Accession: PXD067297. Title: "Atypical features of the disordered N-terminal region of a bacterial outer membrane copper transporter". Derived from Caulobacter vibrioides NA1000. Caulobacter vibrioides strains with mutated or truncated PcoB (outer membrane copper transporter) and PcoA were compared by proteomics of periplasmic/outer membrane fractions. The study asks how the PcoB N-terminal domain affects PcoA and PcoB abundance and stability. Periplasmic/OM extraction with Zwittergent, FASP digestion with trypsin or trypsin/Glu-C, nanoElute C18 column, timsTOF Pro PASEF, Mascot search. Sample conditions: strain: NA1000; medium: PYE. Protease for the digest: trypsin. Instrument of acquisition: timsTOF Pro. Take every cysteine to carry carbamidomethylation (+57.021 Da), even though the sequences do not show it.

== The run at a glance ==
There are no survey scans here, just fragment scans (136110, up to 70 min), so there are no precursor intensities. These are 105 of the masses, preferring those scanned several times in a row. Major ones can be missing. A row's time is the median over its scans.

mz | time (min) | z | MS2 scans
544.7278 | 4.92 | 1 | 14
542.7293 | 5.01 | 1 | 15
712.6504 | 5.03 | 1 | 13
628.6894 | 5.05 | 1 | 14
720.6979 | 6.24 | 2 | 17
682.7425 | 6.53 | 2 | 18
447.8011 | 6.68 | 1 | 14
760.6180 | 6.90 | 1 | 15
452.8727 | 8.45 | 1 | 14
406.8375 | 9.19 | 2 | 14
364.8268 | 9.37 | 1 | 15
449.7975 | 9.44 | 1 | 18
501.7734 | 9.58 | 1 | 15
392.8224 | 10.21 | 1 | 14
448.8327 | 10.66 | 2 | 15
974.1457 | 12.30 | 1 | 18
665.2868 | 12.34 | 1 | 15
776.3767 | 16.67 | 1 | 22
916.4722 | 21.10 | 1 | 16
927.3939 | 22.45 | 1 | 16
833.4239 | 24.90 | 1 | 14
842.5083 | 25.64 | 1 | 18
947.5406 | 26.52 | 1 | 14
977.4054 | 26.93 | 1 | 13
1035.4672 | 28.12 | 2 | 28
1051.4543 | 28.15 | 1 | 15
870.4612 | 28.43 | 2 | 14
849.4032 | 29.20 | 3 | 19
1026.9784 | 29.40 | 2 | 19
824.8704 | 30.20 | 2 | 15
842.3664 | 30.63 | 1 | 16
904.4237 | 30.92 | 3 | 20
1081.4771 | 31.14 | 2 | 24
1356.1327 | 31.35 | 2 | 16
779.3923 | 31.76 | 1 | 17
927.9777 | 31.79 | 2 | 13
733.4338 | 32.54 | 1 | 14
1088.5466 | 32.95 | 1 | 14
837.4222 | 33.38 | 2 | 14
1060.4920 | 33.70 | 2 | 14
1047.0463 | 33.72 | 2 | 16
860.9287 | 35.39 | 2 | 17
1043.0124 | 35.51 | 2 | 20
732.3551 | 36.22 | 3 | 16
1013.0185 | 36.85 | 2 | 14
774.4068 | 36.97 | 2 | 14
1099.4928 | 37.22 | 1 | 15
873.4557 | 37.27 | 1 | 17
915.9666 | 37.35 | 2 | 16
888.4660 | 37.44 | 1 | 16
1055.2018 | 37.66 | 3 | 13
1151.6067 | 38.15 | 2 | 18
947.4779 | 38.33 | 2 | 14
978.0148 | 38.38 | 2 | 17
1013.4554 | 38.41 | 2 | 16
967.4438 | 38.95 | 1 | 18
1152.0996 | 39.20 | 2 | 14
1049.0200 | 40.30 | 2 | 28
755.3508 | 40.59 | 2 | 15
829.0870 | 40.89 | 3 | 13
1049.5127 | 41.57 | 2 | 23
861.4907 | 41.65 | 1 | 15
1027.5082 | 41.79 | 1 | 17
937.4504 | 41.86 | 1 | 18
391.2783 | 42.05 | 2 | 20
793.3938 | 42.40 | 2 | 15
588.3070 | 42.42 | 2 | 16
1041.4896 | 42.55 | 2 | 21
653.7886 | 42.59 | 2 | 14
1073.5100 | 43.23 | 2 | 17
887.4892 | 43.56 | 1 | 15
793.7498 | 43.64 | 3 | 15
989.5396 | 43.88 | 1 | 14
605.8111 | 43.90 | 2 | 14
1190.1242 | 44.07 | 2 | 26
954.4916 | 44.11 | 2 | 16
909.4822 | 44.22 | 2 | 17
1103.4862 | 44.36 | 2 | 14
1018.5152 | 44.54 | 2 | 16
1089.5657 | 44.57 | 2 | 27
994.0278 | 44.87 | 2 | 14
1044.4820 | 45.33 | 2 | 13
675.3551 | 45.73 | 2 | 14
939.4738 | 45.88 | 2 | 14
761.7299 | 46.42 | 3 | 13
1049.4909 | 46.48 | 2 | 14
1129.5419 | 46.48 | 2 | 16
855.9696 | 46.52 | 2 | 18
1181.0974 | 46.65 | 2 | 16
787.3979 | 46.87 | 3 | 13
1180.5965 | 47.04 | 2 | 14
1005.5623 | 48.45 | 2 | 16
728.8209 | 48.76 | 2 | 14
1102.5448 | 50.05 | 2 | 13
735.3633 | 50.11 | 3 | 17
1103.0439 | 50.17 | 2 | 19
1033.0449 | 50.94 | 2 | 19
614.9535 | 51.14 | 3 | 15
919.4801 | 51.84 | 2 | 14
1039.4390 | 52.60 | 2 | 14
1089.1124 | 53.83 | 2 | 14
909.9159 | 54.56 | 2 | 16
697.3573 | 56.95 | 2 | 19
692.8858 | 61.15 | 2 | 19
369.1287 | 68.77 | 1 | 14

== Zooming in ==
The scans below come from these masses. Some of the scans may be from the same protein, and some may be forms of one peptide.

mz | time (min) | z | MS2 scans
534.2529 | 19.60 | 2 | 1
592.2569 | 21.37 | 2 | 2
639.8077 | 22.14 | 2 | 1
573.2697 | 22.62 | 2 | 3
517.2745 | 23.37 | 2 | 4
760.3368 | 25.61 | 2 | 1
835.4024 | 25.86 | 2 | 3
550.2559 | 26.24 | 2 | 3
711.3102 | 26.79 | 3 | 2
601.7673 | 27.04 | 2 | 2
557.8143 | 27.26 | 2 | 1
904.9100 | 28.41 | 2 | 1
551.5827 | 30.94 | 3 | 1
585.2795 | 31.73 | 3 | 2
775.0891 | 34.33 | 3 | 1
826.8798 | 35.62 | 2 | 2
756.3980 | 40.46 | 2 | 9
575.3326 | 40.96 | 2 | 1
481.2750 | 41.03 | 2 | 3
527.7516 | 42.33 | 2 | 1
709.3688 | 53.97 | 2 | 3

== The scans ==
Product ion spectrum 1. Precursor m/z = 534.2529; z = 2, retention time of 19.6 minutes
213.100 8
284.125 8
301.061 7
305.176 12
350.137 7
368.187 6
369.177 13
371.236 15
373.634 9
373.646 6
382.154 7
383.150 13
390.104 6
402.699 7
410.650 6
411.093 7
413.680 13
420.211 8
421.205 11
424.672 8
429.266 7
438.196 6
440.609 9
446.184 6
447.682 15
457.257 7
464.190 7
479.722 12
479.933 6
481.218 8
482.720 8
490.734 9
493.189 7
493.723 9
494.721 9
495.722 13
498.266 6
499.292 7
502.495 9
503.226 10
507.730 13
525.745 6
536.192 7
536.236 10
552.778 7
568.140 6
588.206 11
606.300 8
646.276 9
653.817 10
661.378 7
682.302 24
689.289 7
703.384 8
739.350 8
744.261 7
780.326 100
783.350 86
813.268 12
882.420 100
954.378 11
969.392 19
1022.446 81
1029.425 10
Possible sequences:
  GQVTFDDGTK | 0.99
From: Cytochrome c1 (CCNA_00507, A0A0H3C704)
Annotated peaks:
ion	m/z
y8	882.42
y7	783.35
y6	682.30
b4-NH3	369.18
y3	305.18
y4	420.21
b4-H2O	368.19
p-NH3++	525.75

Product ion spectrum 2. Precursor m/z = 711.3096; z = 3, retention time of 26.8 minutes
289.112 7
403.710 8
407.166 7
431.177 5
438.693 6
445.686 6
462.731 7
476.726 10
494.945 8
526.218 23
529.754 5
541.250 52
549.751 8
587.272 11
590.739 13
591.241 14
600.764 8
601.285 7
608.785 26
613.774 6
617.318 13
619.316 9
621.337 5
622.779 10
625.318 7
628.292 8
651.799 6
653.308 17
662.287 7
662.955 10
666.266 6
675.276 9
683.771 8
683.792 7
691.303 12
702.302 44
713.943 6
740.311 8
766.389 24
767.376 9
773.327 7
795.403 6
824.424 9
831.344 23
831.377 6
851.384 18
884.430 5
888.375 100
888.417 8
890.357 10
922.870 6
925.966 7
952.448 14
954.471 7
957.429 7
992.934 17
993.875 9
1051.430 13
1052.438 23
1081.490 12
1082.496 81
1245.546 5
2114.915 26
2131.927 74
Possible sequences:
  FPDHGVIGEEYGEDRPDAE | 0.99
From: Histidinol-phosphatase (CCNA_02335, A0A0H3CA67)
Annotated peaks:
ion	m/z
y8	888.38
p	2131.93
b10++	541.25
y6	702.30
b7	766.39
y7	831.34
y9++	526.22
b15++	851.38
b18++	992.93
b6	653.31
b9	952.45
y10++ isotope	591.24
y9	1051.43
y10++	590.74
b10	1081.49
y5	587.27
b11++	622.78
b9++	476.73
int(PDHGVI)	619.32
y12++	683.77
y13++	740.31
y7-H2O++	407.17
b14++	773.33
y18+++	662.29
b11-H2O++	613.77
y4	431.18

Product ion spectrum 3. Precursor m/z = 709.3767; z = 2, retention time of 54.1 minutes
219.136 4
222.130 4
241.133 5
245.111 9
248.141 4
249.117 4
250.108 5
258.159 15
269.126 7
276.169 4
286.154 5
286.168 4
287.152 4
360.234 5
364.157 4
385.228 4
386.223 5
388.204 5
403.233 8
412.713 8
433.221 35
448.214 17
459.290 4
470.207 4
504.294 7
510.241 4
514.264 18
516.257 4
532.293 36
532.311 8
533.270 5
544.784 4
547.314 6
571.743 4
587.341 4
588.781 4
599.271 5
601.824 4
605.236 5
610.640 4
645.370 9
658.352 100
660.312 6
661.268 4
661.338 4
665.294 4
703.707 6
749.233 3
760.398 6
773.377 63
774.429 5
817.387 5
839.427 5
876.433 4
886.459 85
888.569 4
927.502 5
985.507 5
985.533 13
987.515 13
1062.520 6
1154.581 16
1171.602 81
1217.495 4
Possible sequences:
  FVWVLDPIDGTR | 0.99
From: Histidinol-phosphatase (CCNA_02335, A0A0H3CA67)
Annotated peaks:
ion	m/z
y6	658.35
y8	886.46
y10	1171.60
y7	773.38
b4	532.29
b3	433.22
int(WVLD)	514.26
y4	448.21
y10-NH3	1154.58
y2-H2O	258.16
y9	985.53
b5	645.37
a4	504.29
b6	760.40
int(VW)	286.15
y2	276.17

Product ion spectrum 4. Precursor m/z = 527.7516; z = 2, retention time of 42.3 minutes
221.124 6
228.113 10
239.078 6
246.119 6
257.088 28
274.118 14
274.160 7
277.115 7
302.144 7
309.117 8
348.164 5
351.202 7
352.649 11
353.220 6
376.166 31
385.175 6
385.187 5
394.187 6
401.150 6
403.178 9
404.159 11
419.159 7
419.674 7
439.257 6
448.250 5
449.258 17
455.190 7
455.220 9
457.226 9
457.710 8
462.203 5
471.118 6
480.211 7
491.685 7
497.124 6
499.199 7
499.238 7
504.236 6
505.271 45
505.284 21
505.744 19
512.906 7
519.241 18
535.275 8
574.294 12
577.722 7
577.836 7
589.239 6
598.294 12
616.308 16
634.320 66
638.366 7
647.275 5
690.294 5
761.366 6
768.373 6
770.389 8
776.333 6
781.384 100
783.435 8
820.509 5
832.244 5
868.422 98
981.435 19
Possible sequences:
  WSFEGPFGK | 0.99
From: Cytochrome c1 (CCNA_00507, A0A0H3C704)
Annotated peaks:
ion	m/z
y7	781.38
y8	868.42
y6	634.32
y5	505.27
p-NH3++	519.24
y6-H2O	616.31
b2	274.12
b3-H2O	403.18
y3	351.20
a2	246.12
b5-H2O	589.24
y4	448.25

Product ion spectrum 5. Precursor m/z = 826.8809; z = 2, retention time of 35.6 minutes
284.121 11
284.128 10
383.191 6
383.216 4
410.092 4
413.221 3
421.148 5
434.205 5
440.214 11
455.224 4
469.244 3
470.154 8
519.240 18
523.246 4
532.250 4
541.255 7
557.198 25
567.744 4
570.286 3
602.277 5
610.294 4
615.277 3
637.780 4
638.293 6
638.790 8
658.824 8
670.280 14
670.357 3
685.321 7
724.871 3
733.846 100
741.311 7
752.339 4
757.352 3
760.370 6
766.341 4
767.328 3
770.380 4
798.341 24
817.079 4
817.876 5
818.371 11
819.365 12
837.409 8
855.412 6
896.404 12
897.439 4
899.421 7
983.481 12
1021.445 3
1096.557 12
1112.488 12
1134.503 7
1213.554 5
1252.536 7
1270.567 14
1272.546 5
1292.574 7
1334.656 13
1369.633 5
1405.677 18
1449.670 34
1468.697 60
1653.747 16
Possible sequences: unassigned

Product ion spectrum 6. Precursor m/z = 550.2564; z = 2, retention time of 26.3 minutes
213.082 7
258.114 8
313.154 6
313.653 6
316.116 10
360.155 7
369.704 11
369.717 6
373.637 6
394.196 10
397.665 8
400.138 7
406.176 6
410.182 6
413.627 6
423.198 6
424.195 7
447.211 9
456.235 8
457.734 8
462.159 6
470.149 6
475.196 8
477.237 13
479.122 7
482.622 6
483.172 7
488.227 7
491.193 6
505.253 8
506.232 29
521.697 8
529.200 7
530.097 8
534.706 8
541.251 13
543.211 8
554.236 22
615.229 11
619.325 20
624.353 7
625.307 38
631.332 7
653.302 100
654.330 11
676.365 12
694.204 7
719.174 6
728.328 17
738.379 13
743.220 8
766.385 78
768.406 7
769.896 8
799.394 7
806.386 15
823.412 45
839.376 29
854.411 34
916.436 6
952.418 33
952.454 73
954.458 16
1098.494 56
Relative to scan 2, this peptide measures about 1032.41 Da lighter. The peaks in common include that scan's b6, b7 and b9.
Possible sequences:
  FPDHGVIGEE | 0.99
From: Histidinol-phosphatase (CCNA_02335, A0A0H3CA67)
Annotated peaks:
ion	m/z
b6	653.30
b7	766.39
b9	952.45
b8	823.41
a6	625.31
int(PDHGV)	506.23
b5	554.24
int(PDHGVI)	619.33
p-H2O++	541.25
y3-H2O	316.12
y4	447.21
b3	360.16

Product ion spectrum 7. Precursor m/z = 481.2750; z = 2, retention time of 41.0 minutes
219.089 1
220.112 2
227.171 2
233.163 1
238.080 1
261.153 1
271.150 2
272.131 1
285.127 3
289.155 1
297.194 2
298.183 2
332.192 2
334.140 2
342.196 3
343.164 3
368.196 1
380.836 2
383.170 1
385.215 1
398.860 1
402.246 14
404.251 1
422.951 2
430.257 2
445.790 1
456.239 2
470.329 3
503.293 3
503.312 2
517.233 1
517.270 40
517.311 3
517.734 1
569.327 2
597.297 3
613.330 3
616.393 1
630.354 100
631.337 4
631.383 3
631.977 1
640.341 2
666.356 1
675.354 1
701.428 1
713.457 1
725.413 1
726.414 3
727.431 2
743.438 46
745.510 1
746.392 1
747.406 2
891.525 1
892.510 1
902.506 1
Possible sequences:
  AFILDLNR | 0.99
From: Histidinol-phosphatase (CCNA_02335, A0A0H3CA67)
Annotated peaks:
ion	m/z
y5	630.35
y6	743.44
y4	517.27
y3	402.25
y6-NH3	726.41
y5-NH3	613.33
y2-H2O	271.15
b3	332.19
y2-NH3	272.13
y3-NH3	385.22

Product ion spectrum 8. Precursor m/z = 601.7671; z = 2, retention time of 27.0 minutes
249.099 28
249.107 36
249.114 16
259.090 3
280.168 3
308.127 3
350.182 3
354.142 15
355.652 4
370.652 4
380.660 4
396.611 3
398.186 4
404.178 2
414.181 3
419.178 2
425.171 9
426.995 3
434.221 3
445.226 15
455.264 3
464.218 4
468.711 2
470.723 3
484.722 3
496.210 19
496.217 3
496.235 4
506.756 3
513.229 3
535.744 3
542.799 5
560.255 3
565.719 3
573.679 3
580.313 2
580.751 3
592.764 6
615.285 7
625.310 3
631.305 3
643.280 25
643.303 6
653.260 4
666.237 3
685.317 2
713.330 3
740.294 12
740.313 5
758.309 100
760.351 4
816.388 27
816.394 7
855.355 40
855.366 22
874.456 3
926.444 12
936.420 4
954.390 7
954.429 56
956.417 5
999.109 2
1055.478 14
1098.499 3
Possible sequences:
  DTHAAFDPVTE | 0.99
From: Histidinol-phosphatase (CCNA_02335, A0A0H3CA67)
Annotated peaks:
ion	m/z
b7	758.31
b9	954.43
y2	249.11
b6	643.28
b8	855.37
b3	354.14
y4	445.23
b10	1055.48
b7-H2O	740.29
b4	425.17
a6	615.29
p-H2O++	592.76
b9-H2O	936.42
y7-H2O	760.35
b7-H2O++	370.65
b5	496.22
y5	560.26
y9-H2O++	484.72
b9-H2O++	468.71
b8-H2O++	419.18

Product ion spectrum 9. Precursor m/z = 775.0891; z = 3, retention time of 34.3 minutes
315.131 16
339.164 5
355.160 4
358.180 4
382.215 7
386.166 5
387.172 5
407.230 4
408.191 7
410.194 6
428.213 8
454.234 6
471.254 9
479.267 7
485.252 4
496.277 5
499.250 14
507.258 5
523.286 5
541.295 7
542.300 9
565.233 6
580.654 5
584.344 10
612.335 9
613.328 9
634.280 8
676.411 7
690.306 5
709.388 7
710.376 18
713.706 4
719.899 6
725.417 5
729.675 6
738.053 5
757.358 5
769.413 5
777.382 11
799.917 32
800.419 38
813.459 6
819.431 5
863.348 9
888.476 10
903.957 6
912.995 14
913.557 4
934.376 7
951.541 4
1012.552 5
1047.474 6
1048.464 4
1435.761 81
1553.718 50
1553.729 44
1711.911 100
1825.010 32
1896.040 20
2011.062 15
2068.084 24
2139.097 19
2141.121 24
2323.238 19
Possible sequences:
  LAAGDAILYPSTSLHHVTTVTR | 0.90
From: PKHD-type hydroxylase CC_0027 (CC_0027, Q9AC39)
Annotated peaks:
ion	m/z
y15	1711.91
y13	1435.76
y14++ isotope	800.42
y16	1825.01
y14++	799.92
y19	2068.08
y17	1896.04
y20	2139.10
p	2323.24
int(AAGD)	315.13
y18	2011.06
b6	499.25
y16++	913.00
a7	584.34
b9	888.48
a6	471.25
b7	612.34
b5	428.21
y13-H2O++	709.39
y7	813.46
b8	725.42
p-NH3+++	769.41
y7++	407.23
y20+++	713.71

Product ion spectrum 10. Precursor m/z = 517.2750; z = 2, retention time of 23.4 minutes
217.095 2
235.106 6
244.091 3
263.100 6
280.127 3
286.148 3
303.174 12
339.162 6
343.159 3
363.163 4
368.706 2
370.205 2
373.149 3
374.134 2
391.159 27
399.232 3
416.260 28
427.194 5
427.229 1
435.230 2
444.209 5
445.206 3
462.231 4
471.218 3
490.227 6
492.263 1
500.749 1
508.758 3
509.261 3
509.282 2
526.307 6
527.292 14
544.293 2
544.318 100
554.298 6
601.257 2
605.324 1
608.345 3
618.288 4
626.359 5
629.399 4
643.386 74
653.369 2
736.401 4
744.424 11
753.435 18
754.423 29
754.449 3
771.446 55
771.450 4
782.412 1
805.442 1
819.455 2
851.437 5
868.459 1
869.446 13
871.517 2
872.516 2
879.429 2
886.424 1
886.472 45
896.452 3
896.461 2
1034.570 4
Possible sequences:
  FDQVQLQR | 0.99
From: Cytochrome c1 (CCNA_00507, A0A0H3C704)
Annotated peaks:
ion	m/z
y4	544.32
y5	643.39
y6	771.45
y7	886.47
y6-NH3	754.42
y3	416.26
b3	391.16
y4-NH3	527.29
y7-NH3	869.45
y2	303.17
b2	263.10
b4	490.23
y4-H2O	526.31
a2	235.11
y5-NH3	626.36
a4	462.23
b5	618.29
a3	363.16
b3-H2O	373.15
int(DQ)	244.09
p-NH3++ isotope	509.26
p-NH3++	508.76
y2-NH3	286.15
y3-NH3	399.23
int(DQV)	343.16
int(DQVQ)	471.22
b3-NH3	374.13
b5-NH3	601.26
int(QLQ)	370.21
y7-NH3++	435.23
y7-H2O	868.46

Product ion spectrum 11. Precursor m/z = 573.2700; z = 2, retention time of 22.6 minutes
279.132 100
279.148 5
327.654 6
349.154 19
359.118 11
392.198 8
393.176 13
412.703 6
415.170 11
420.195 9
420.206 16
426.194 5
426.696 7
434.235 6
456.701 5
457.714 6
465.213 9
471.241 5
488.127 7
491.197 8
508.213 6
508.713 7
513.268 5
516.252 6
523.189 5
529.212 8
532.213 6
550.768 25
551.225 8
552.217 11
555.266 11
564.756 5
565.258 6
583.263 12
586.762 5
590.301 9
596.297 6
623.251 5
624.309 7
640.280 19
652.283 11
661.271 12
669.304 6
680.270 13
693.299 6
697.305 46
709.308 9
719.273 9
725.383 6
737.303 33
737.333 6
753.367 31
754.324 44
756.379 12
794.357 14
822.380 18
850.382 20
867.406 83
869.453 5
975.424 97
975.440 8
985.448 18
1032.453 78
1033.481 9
Possible sequences:
  IGPGQHYNPY | 0.99
From: Cytochrome c1 (CCNA_00507, A0A0H3C704)
Annotated peaks:
ion	m/z
y2	279.13
b8	867.41
y9	1032.45
int(PGQHYN)	697.31
b7	753.37
b8-NH3	850.38
y3	393.18
int(PGQHY)	583.26
int(HYN)	415.17
int(PGQH)	420.20
b6	590.30
y8	975.44
y9-NH3++ isotope	508.71
p-NH3++ isotope	565.26
y9-NH3++	508.21
y5	693.30
p-NH3++	564.76

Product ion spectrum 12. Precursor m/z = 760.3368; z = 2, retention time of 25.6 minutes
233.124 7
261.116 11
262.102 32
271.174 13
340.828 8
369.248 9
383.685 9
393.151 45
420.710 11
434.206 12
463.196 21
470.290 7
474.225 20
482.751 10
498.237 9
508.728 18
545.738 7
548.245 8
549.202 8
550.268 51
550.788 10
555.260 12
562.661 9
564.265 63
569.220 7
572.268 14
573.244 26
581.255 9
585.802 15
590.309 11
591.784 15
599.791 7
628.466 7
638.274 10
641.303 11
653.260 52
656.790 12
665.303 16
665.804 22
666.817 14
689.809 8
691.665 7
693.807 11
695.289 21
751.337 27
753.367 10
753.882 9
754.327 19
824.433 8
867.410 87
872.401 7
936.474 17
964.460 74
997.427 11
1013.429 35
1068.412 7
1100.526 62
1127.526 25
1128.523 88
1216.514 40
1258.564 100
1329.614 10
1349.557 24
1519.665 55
Against scan 11, this peptide measures about 374.13 Da heavier. Shared peaks include that scan's b6, b7 and b8. Shifted by that mass: that scan's y2 to 653.26 (y6 here), y8 to 1349.56 (y12 here).
Possible sequences:
  IGPGQHYNPYMAGD | 0.99
From: Cytochrome c1 (CCNA_00507, A0A0H3C704)
Annotated peaks:
ion	m/z
b11	1258.56
b8	867.41
b9	964.46
b10++	564.27
p	1519.67
y6	653.26
y3	262.10
p-H2O++	751.34
b10	1127.53
y12	1349.56
b12++ isotope	665.80
y13-NH3++	695.29
b9-NH3++	474.23
a9	936.47
b12++	665.30
b12-NH3++	656.79
b8++	434.21
b10-H2O++	555.26
b6	590.31
b13++	693.81
b12	1329.61
b7	753.37

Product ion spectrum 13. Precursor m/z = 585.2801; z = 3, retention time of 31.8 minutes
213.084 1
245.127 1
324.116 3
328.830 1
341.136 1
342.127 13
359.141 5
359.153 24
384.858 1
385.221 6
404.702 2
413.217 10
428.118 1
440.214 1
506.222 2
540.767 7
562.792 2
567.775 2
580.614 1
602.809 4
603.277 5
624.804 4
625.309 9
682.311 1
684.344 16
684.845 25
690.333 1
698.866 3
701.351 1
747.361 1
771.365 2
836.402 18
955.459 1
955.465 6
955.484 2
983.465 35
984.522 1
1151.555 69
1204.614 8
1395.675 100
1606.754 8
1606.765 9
Possible sequences:
  RPATSADHFPAPFPNE | 0.90
From: Cytochrome c1 (CCNA_00507, A0A0H3C704)
Annotated peaks:
ion	m/z
b13	1395.68
b11	1151.56
b9	983.47
y3	359.15
b8	836.40
y3-NH3	342.13
int(FPAP)	413.22
b15	1606.77
b10++	540.77
a9	955.47
y5	603.28
b12++	624.80
y4	506.22
b11-NH3++	567.78
y7	771.37
int(FP)	245.13
b7-NH3	682.31

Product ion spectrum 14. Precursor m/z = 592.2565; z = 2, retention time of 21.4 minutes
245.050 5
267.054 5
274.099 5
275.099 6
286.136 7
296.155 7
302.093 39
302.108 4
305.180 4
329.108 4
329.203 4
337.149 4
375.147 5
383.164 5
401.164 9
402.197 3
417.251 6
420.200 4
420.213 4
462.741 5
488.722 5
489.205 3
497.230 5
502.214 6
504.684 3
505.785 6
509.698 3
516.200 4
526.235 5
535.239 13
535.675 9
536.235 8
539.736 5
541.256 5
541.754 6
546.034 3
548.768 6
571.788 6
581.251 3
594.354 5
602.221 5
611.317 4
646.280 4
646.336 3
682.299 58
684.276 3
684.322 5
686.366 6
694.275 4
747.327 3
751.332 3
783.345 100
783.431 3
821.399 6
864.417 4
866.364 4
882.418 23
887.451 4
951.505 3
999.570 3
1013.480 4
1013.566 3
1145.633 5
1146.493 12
Compared with scan 1, this peptide measures about 116.01 Da heavier. The peaks in common include scan 1's y3, y4, y6, y7 and y8.
Possible sequences:
  DGQ[+0.9840]VTFDDGTK | 0.95
From: Cytochrome c1 (CCNA_00507, A0A0H3C704)
Annotated peaks:
ion	m/z
y7	783.35
y6	682.30
b3	302.09
y8	882.42
y5	535.24
b4	401.16
int(GQ[+0.9840]V)	286.14
b5	502.21
a3	274.10
b4-H2O	383.16
y9-H2O++	497.23
y10-NH3++	526.24
y8-H2O	864.42
y4	420.21
y3	305.18
y4-H2O	402.20

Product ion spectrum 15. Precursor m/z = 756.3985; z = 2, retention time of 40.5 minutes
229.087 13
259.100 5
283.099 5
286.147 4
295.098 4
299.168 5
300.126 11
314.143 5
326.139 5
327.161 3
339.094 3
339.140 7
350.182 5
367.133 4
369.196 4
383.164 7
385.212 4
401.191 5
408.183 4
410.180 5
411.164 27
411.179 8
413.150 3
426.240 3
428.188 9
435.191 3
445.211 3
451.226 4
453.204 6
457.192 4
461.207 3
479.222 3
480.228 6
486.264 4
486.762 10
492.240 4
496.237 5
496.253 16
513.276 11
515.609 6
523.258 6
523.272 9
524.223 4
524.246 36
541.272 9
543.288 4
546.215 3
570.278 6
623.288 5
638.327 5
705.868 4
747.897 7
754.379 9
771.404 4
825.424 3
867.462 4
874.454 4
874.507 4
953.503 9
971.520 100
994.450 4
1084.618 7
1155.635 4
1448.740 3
Possible sequences:
  GANGGALPPDMSLLAK | 0.90
From: Cytochrome c1 (CCNA_00507, A0A0H3C704)
Annotated peaks:
ion	m/z
y9	971.52
b7-NH3	524.25
b6-NH3	411.16
a7	513.28
b4	300.13
b6	428.19
y9-H2O	953.50
b7	541.27
y10	1084.62
p-NH3++	747.90
b5-H2O	339.14
b7-H2O	523.26
b6-H2O	410.18
int(GGAL)	299.17
b8	638.33
b4-NH3	283.10
y8	874.45
y9++	486.26
y11	1155.64

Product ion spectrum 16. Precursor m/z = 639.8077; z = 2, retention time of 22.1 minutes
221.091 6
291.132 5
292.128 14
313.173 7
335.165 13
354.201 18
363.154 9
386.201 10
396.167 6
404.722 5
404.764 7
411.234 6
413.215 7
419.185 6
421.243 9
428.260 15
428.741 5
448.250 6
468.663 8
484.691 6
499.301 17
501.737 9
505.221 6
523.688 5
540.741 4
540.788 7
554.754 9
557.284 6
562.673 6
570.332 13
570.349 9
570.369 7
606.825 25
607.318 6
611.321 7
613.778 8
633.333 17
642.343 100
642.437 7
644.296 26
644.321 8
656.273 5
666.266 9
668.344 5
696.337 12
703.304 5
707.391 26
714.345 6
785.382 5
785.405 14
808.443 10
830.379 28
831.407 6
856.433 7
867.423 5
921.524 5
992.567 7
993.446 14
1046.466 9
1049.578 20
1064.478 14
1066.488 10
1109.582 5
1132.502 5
Possible sequences:
  LTAYWSGSHEK | 0.90
From: Cytochrome c1 (CCNA_00507, A0A0H3C704)
Annotated peaks:
ion	m/z
y7	830.38
y6	644.30
y9	1064.48
y8	993.45
y9-H2O	1046.47
y3	413.22
b10	1132.50

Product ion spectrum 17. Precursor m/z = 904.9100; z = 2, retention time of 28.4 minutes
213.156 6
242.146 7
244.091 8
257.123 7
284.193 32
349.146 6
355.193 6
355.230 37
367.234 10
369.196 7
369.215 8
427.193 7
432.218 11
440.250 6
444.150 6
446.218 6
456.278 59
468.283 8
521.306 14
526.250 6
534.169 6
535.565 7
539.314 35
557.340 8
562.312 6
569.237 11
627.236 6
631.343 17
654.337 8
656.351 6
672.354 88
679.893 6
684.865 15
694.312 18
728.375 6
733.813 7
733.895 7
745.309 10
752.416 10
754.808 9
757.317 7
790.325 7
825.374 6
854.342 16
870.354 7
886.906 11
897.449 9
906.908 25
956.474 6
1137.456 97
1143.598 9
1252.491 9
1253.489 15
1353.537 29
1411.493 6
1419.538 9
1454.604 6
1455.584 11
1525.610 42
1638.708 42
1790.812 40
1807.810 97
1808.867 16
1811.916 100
Possible sequences:
  AVIATTDPDACFDGAER | 0.99
From: Histidinol-phosphatase (CCNA_02335, A0A0H3CA67)
Annotated peaks:
ion	m/z
y10	1137.46
b7	672.35
b5	456.28
y15	1638.71
y14	1525.61
b4	355.23
b6-H2O	539.31
b3	284.19
y12	1353.54
y6	694.31
y7	854.34
y10++	569.24
y4	432.22
y11	1252.49
y14-NH3++	754.81
int(DGA)	244.09
b7-H2O	654.34
b6	557.34
y13	1454.60
int(PDAC)	444.15

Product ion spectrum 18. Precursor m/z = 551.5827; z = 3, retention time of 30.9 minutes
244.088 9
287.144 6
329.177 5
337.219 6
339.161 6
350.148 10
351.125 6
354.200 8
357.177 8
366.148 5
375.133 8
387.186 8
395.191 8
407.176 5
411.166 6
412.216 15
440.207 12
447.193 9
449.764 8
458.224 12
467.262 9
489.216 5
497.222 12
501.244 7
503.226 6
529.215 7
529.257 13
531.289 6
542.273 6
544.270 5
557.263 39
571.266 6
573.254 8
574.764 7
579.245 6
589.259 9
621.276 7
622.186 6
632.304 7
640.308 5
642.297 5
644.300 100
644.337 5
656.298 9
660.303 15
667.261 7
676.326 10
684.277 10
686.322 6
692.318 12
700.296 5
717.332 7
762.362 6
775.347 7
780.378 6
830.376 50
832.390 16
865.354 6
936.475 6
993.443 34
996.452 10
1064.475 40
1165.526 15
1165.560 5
Relative to scan 16, the neutral mass is about 374.13 Da heavier. Shared peaks include scan 16's y6, y7, y8 and y9.
Possible sequences:
  MAGDLTAYWSGSHEK | 0.99
From: Cytochrome c1 (CCNA_00507, A0A0H3C704)
Annotated peaks:
ion	m/z
y6	644.30
y7	830.38
y9	1064.48
y5	557.26
y8	993.44
b7	660.30
y10	1165.53
y8++	497.22
int(YW)	350.15
b6	589.26
int(GDLT)	387.19
int(AGDL)	357.18
b4	375.13
a7	632.30
y7-NH3++	407.18
b7-H2O	642.30

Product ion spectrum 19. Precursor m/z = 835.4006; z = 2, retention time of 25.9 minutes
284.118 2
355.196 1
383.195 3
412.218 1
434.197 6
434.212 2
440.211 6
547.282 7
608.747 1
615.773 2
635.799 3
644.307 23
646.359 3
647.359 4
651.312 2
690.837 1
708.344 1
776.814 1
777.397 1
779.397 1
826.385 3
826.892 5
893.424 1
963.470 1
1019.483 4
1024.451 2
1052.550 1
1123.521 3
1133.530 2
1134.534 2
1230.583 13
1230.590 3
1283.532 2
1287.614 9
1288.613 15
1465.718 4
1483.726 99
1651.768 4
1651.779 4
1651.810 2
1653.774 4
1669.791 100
Possible sequences:
  GEPVGPNGGQMVISGDR | 0.99
From: Histidinol-phosphatase (CCNA_02335, A0A0H3CA67)
Annotated peaks:
ion	m/z
p	1669.79
y15	1483.73
y13++	644.31
y13 isotope	1288.61
y13	1287.61
y5	547.28
b5	440.21
y4	434.20
p-NH3++	826.89
y15-H2O	1465.72
y10	1019.48
b4	383.20
y13-NH3++	635.80
y6	646.36
p-H2O++	826.39
y12	1230.59
b12	1123.52
y11 isotope	1134.53
y11	1133.53
b11	1024.45
b7	651.31
y7	777.40
a5	412.22
b10	893.42
a4	355.20
b8	708.34

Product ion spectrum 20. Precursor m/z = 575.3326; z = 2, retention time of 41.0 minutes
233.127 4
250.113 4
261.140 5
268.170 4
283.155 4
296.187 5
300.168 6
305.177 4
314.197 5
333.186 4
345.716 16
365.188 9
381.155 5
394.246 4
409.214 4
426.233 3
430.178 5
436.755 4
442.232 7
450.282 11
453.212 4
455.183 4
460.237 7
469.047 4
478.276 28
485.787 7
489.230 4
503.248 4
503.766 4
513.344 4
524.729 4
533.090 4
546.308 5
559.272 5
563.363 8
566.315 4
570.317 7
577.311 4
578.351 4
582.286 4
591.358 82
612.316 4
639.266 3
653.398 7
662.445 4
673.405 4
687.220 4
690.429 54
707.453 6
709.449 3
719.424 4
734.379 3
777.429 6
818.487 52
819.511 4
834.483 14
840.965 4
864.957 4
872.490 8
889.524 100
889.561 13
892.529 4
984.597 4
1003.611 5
Possible sequences:
  HVGAIIVQALE | 0.99
From: PKHD-type hydroxylase CC_0027 (CC_0027, Q9AC39)
Annotated peaks:
ion	m/z
b9	889.52
b6	591.36
b7	690.43
b8	818.49
b5	478.28
b7++	345.72
a5	450.28
b4	365.19
b9-NH3	872.49
a6	563.36
y4-H2O	442.23
y4	460.24
y2	261.14
b6++	296.19
b9-NH3++	436.76
b10-H2O	984.60

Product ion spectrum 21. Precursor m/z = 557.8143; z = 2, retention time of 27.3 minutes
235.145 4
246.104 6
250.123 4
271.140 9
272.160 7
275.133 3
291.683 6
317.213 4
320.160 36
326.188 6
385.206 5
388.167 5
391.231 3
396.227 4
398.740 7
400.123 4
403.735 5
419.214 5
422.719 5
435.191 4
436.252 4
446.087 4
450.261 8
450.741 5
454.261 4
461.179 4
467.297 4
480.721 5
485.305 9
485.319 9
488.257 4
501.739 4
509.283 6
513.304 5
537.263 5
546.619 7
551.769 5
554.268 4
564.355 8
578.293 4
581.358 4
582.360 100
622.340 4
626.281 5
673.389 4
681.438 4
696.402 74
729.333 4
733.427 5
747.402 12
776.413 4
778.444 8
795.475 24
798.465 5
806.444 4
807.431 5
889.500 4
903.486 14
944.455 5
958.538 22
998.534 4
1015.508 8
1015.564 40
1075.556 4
Possible sequences:
  VGYVNPPAGLK | 0.99
From: Cytochrome c1 (CCNA_00507, A0A0H3C704)
Annotated peaks:
ion	m/z
y6	582.36
y7	696.40
y10	1015.56
b3	320.16
y8	795.48
y9	958.54
y5	485.31
y8-NH3	778.44
y6++	291.68
y10-NH3	998.53
int(PPAGL)	436.25
y3	317.21

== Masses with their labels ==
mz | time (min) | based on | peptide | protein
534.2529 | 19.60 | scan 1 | GQVTFDDGTK | Cytochrome c1 (A0A0H3C704)
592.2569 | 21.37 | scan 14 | DGQ[+0.9840]VTFDDGTK | Cytochrome c1 (A0A0H3C704)
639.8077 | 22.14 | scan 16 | LTAYWSGSHEK | Cytochrome c1 (A0A0H3C704)
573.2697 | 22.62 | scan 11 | IGPGQHYNPY | Cytochrome c1 (A0A0H3C704)
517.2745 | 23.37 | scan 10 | FDQVQLQR | Cytochrome c1 (A0A0H3C704)
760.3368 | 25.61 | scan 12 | IGPGQHYNPYMAGD | Cytochrome c1 (A0A0H3C704)
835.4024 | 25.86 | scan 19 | GEPVGPNGGQMVISGDR | Histidinol-phosphatase (A0A0H3CA67)
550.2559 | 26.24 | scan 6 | FPDHGVIGEE | Histidinol-phosphatase (A0A0H3CA67)
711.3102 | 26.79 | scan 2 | FPDHGVIGEEYGEDRPDAE | Histidinol-phosphatase (A0A0H3CA67)
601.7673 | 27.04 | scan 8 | DTHAAFDPVTE | Histidinol-phosphatase (A0A0H3CA67)
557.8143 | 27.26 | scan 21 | VGYVNPPAGLK | Cytochrome c1 (A0A0H3C704)
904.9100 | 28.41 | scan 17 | AVIATTDPDACFDGAER | Histidinol-phosphatase (A0A0H3CA67)
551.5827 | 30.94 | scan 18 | MAGDLTAYWSGSHEK | Cytochrome c1 (A0A0H3C704)
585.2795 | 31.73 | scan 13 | RPATSADHFPAPFPNE | Cytochrome c1 (A0A0H3C704)
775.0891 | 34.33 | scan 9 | LAAGDAILYPSTSLHHVTTVTR | CC_0027
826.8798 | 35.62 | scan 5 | unassigned | -
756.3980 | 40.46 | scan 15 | GANGGALPPDMSLLAK | Cytochrome c1 (A0A0H3C704)
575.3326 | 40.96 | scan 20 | HVGAIIVQALE | CC_0027
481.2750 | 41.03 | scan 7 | AFILDLNR | Histidinol-phosphatase (A0A0H3CA67)
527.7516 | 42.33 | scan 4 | WSFEGPFGK | Cytochrome c1 (A0A0H3C704)
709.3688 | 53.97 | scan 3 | FVWVLDPIDGTR | Histidinol-phosphatase (A0A0H3CA67)

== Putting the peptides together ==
- Scans 1, 4, 10, 11, 12, 13, 14, 15, 16, 18 and 21: 11 peptides of Cytochrome c1 (CCNA_00507, A0A0H3C704). These scans cover residues 34-50, 116-131, 136-151, 165-200 and 215-225 of its 281 residues.
- Scans 2, 3, 6, 7, 8, 17 and 19: 7 peptides of Histidinol-phosphatase (CCNA_02335, A0A0H3CA67). These scans cover residues 13-20, 48-58, 75-105, 169-185 and 247-263 of its 278 residues.
- Scans 9 and 20: 2 peptides of PKHD-type hydroxylase CC_0027 (CC_0027, Q9AC39). These scans cover residues 55-65 and 145-166 of its 227 residues.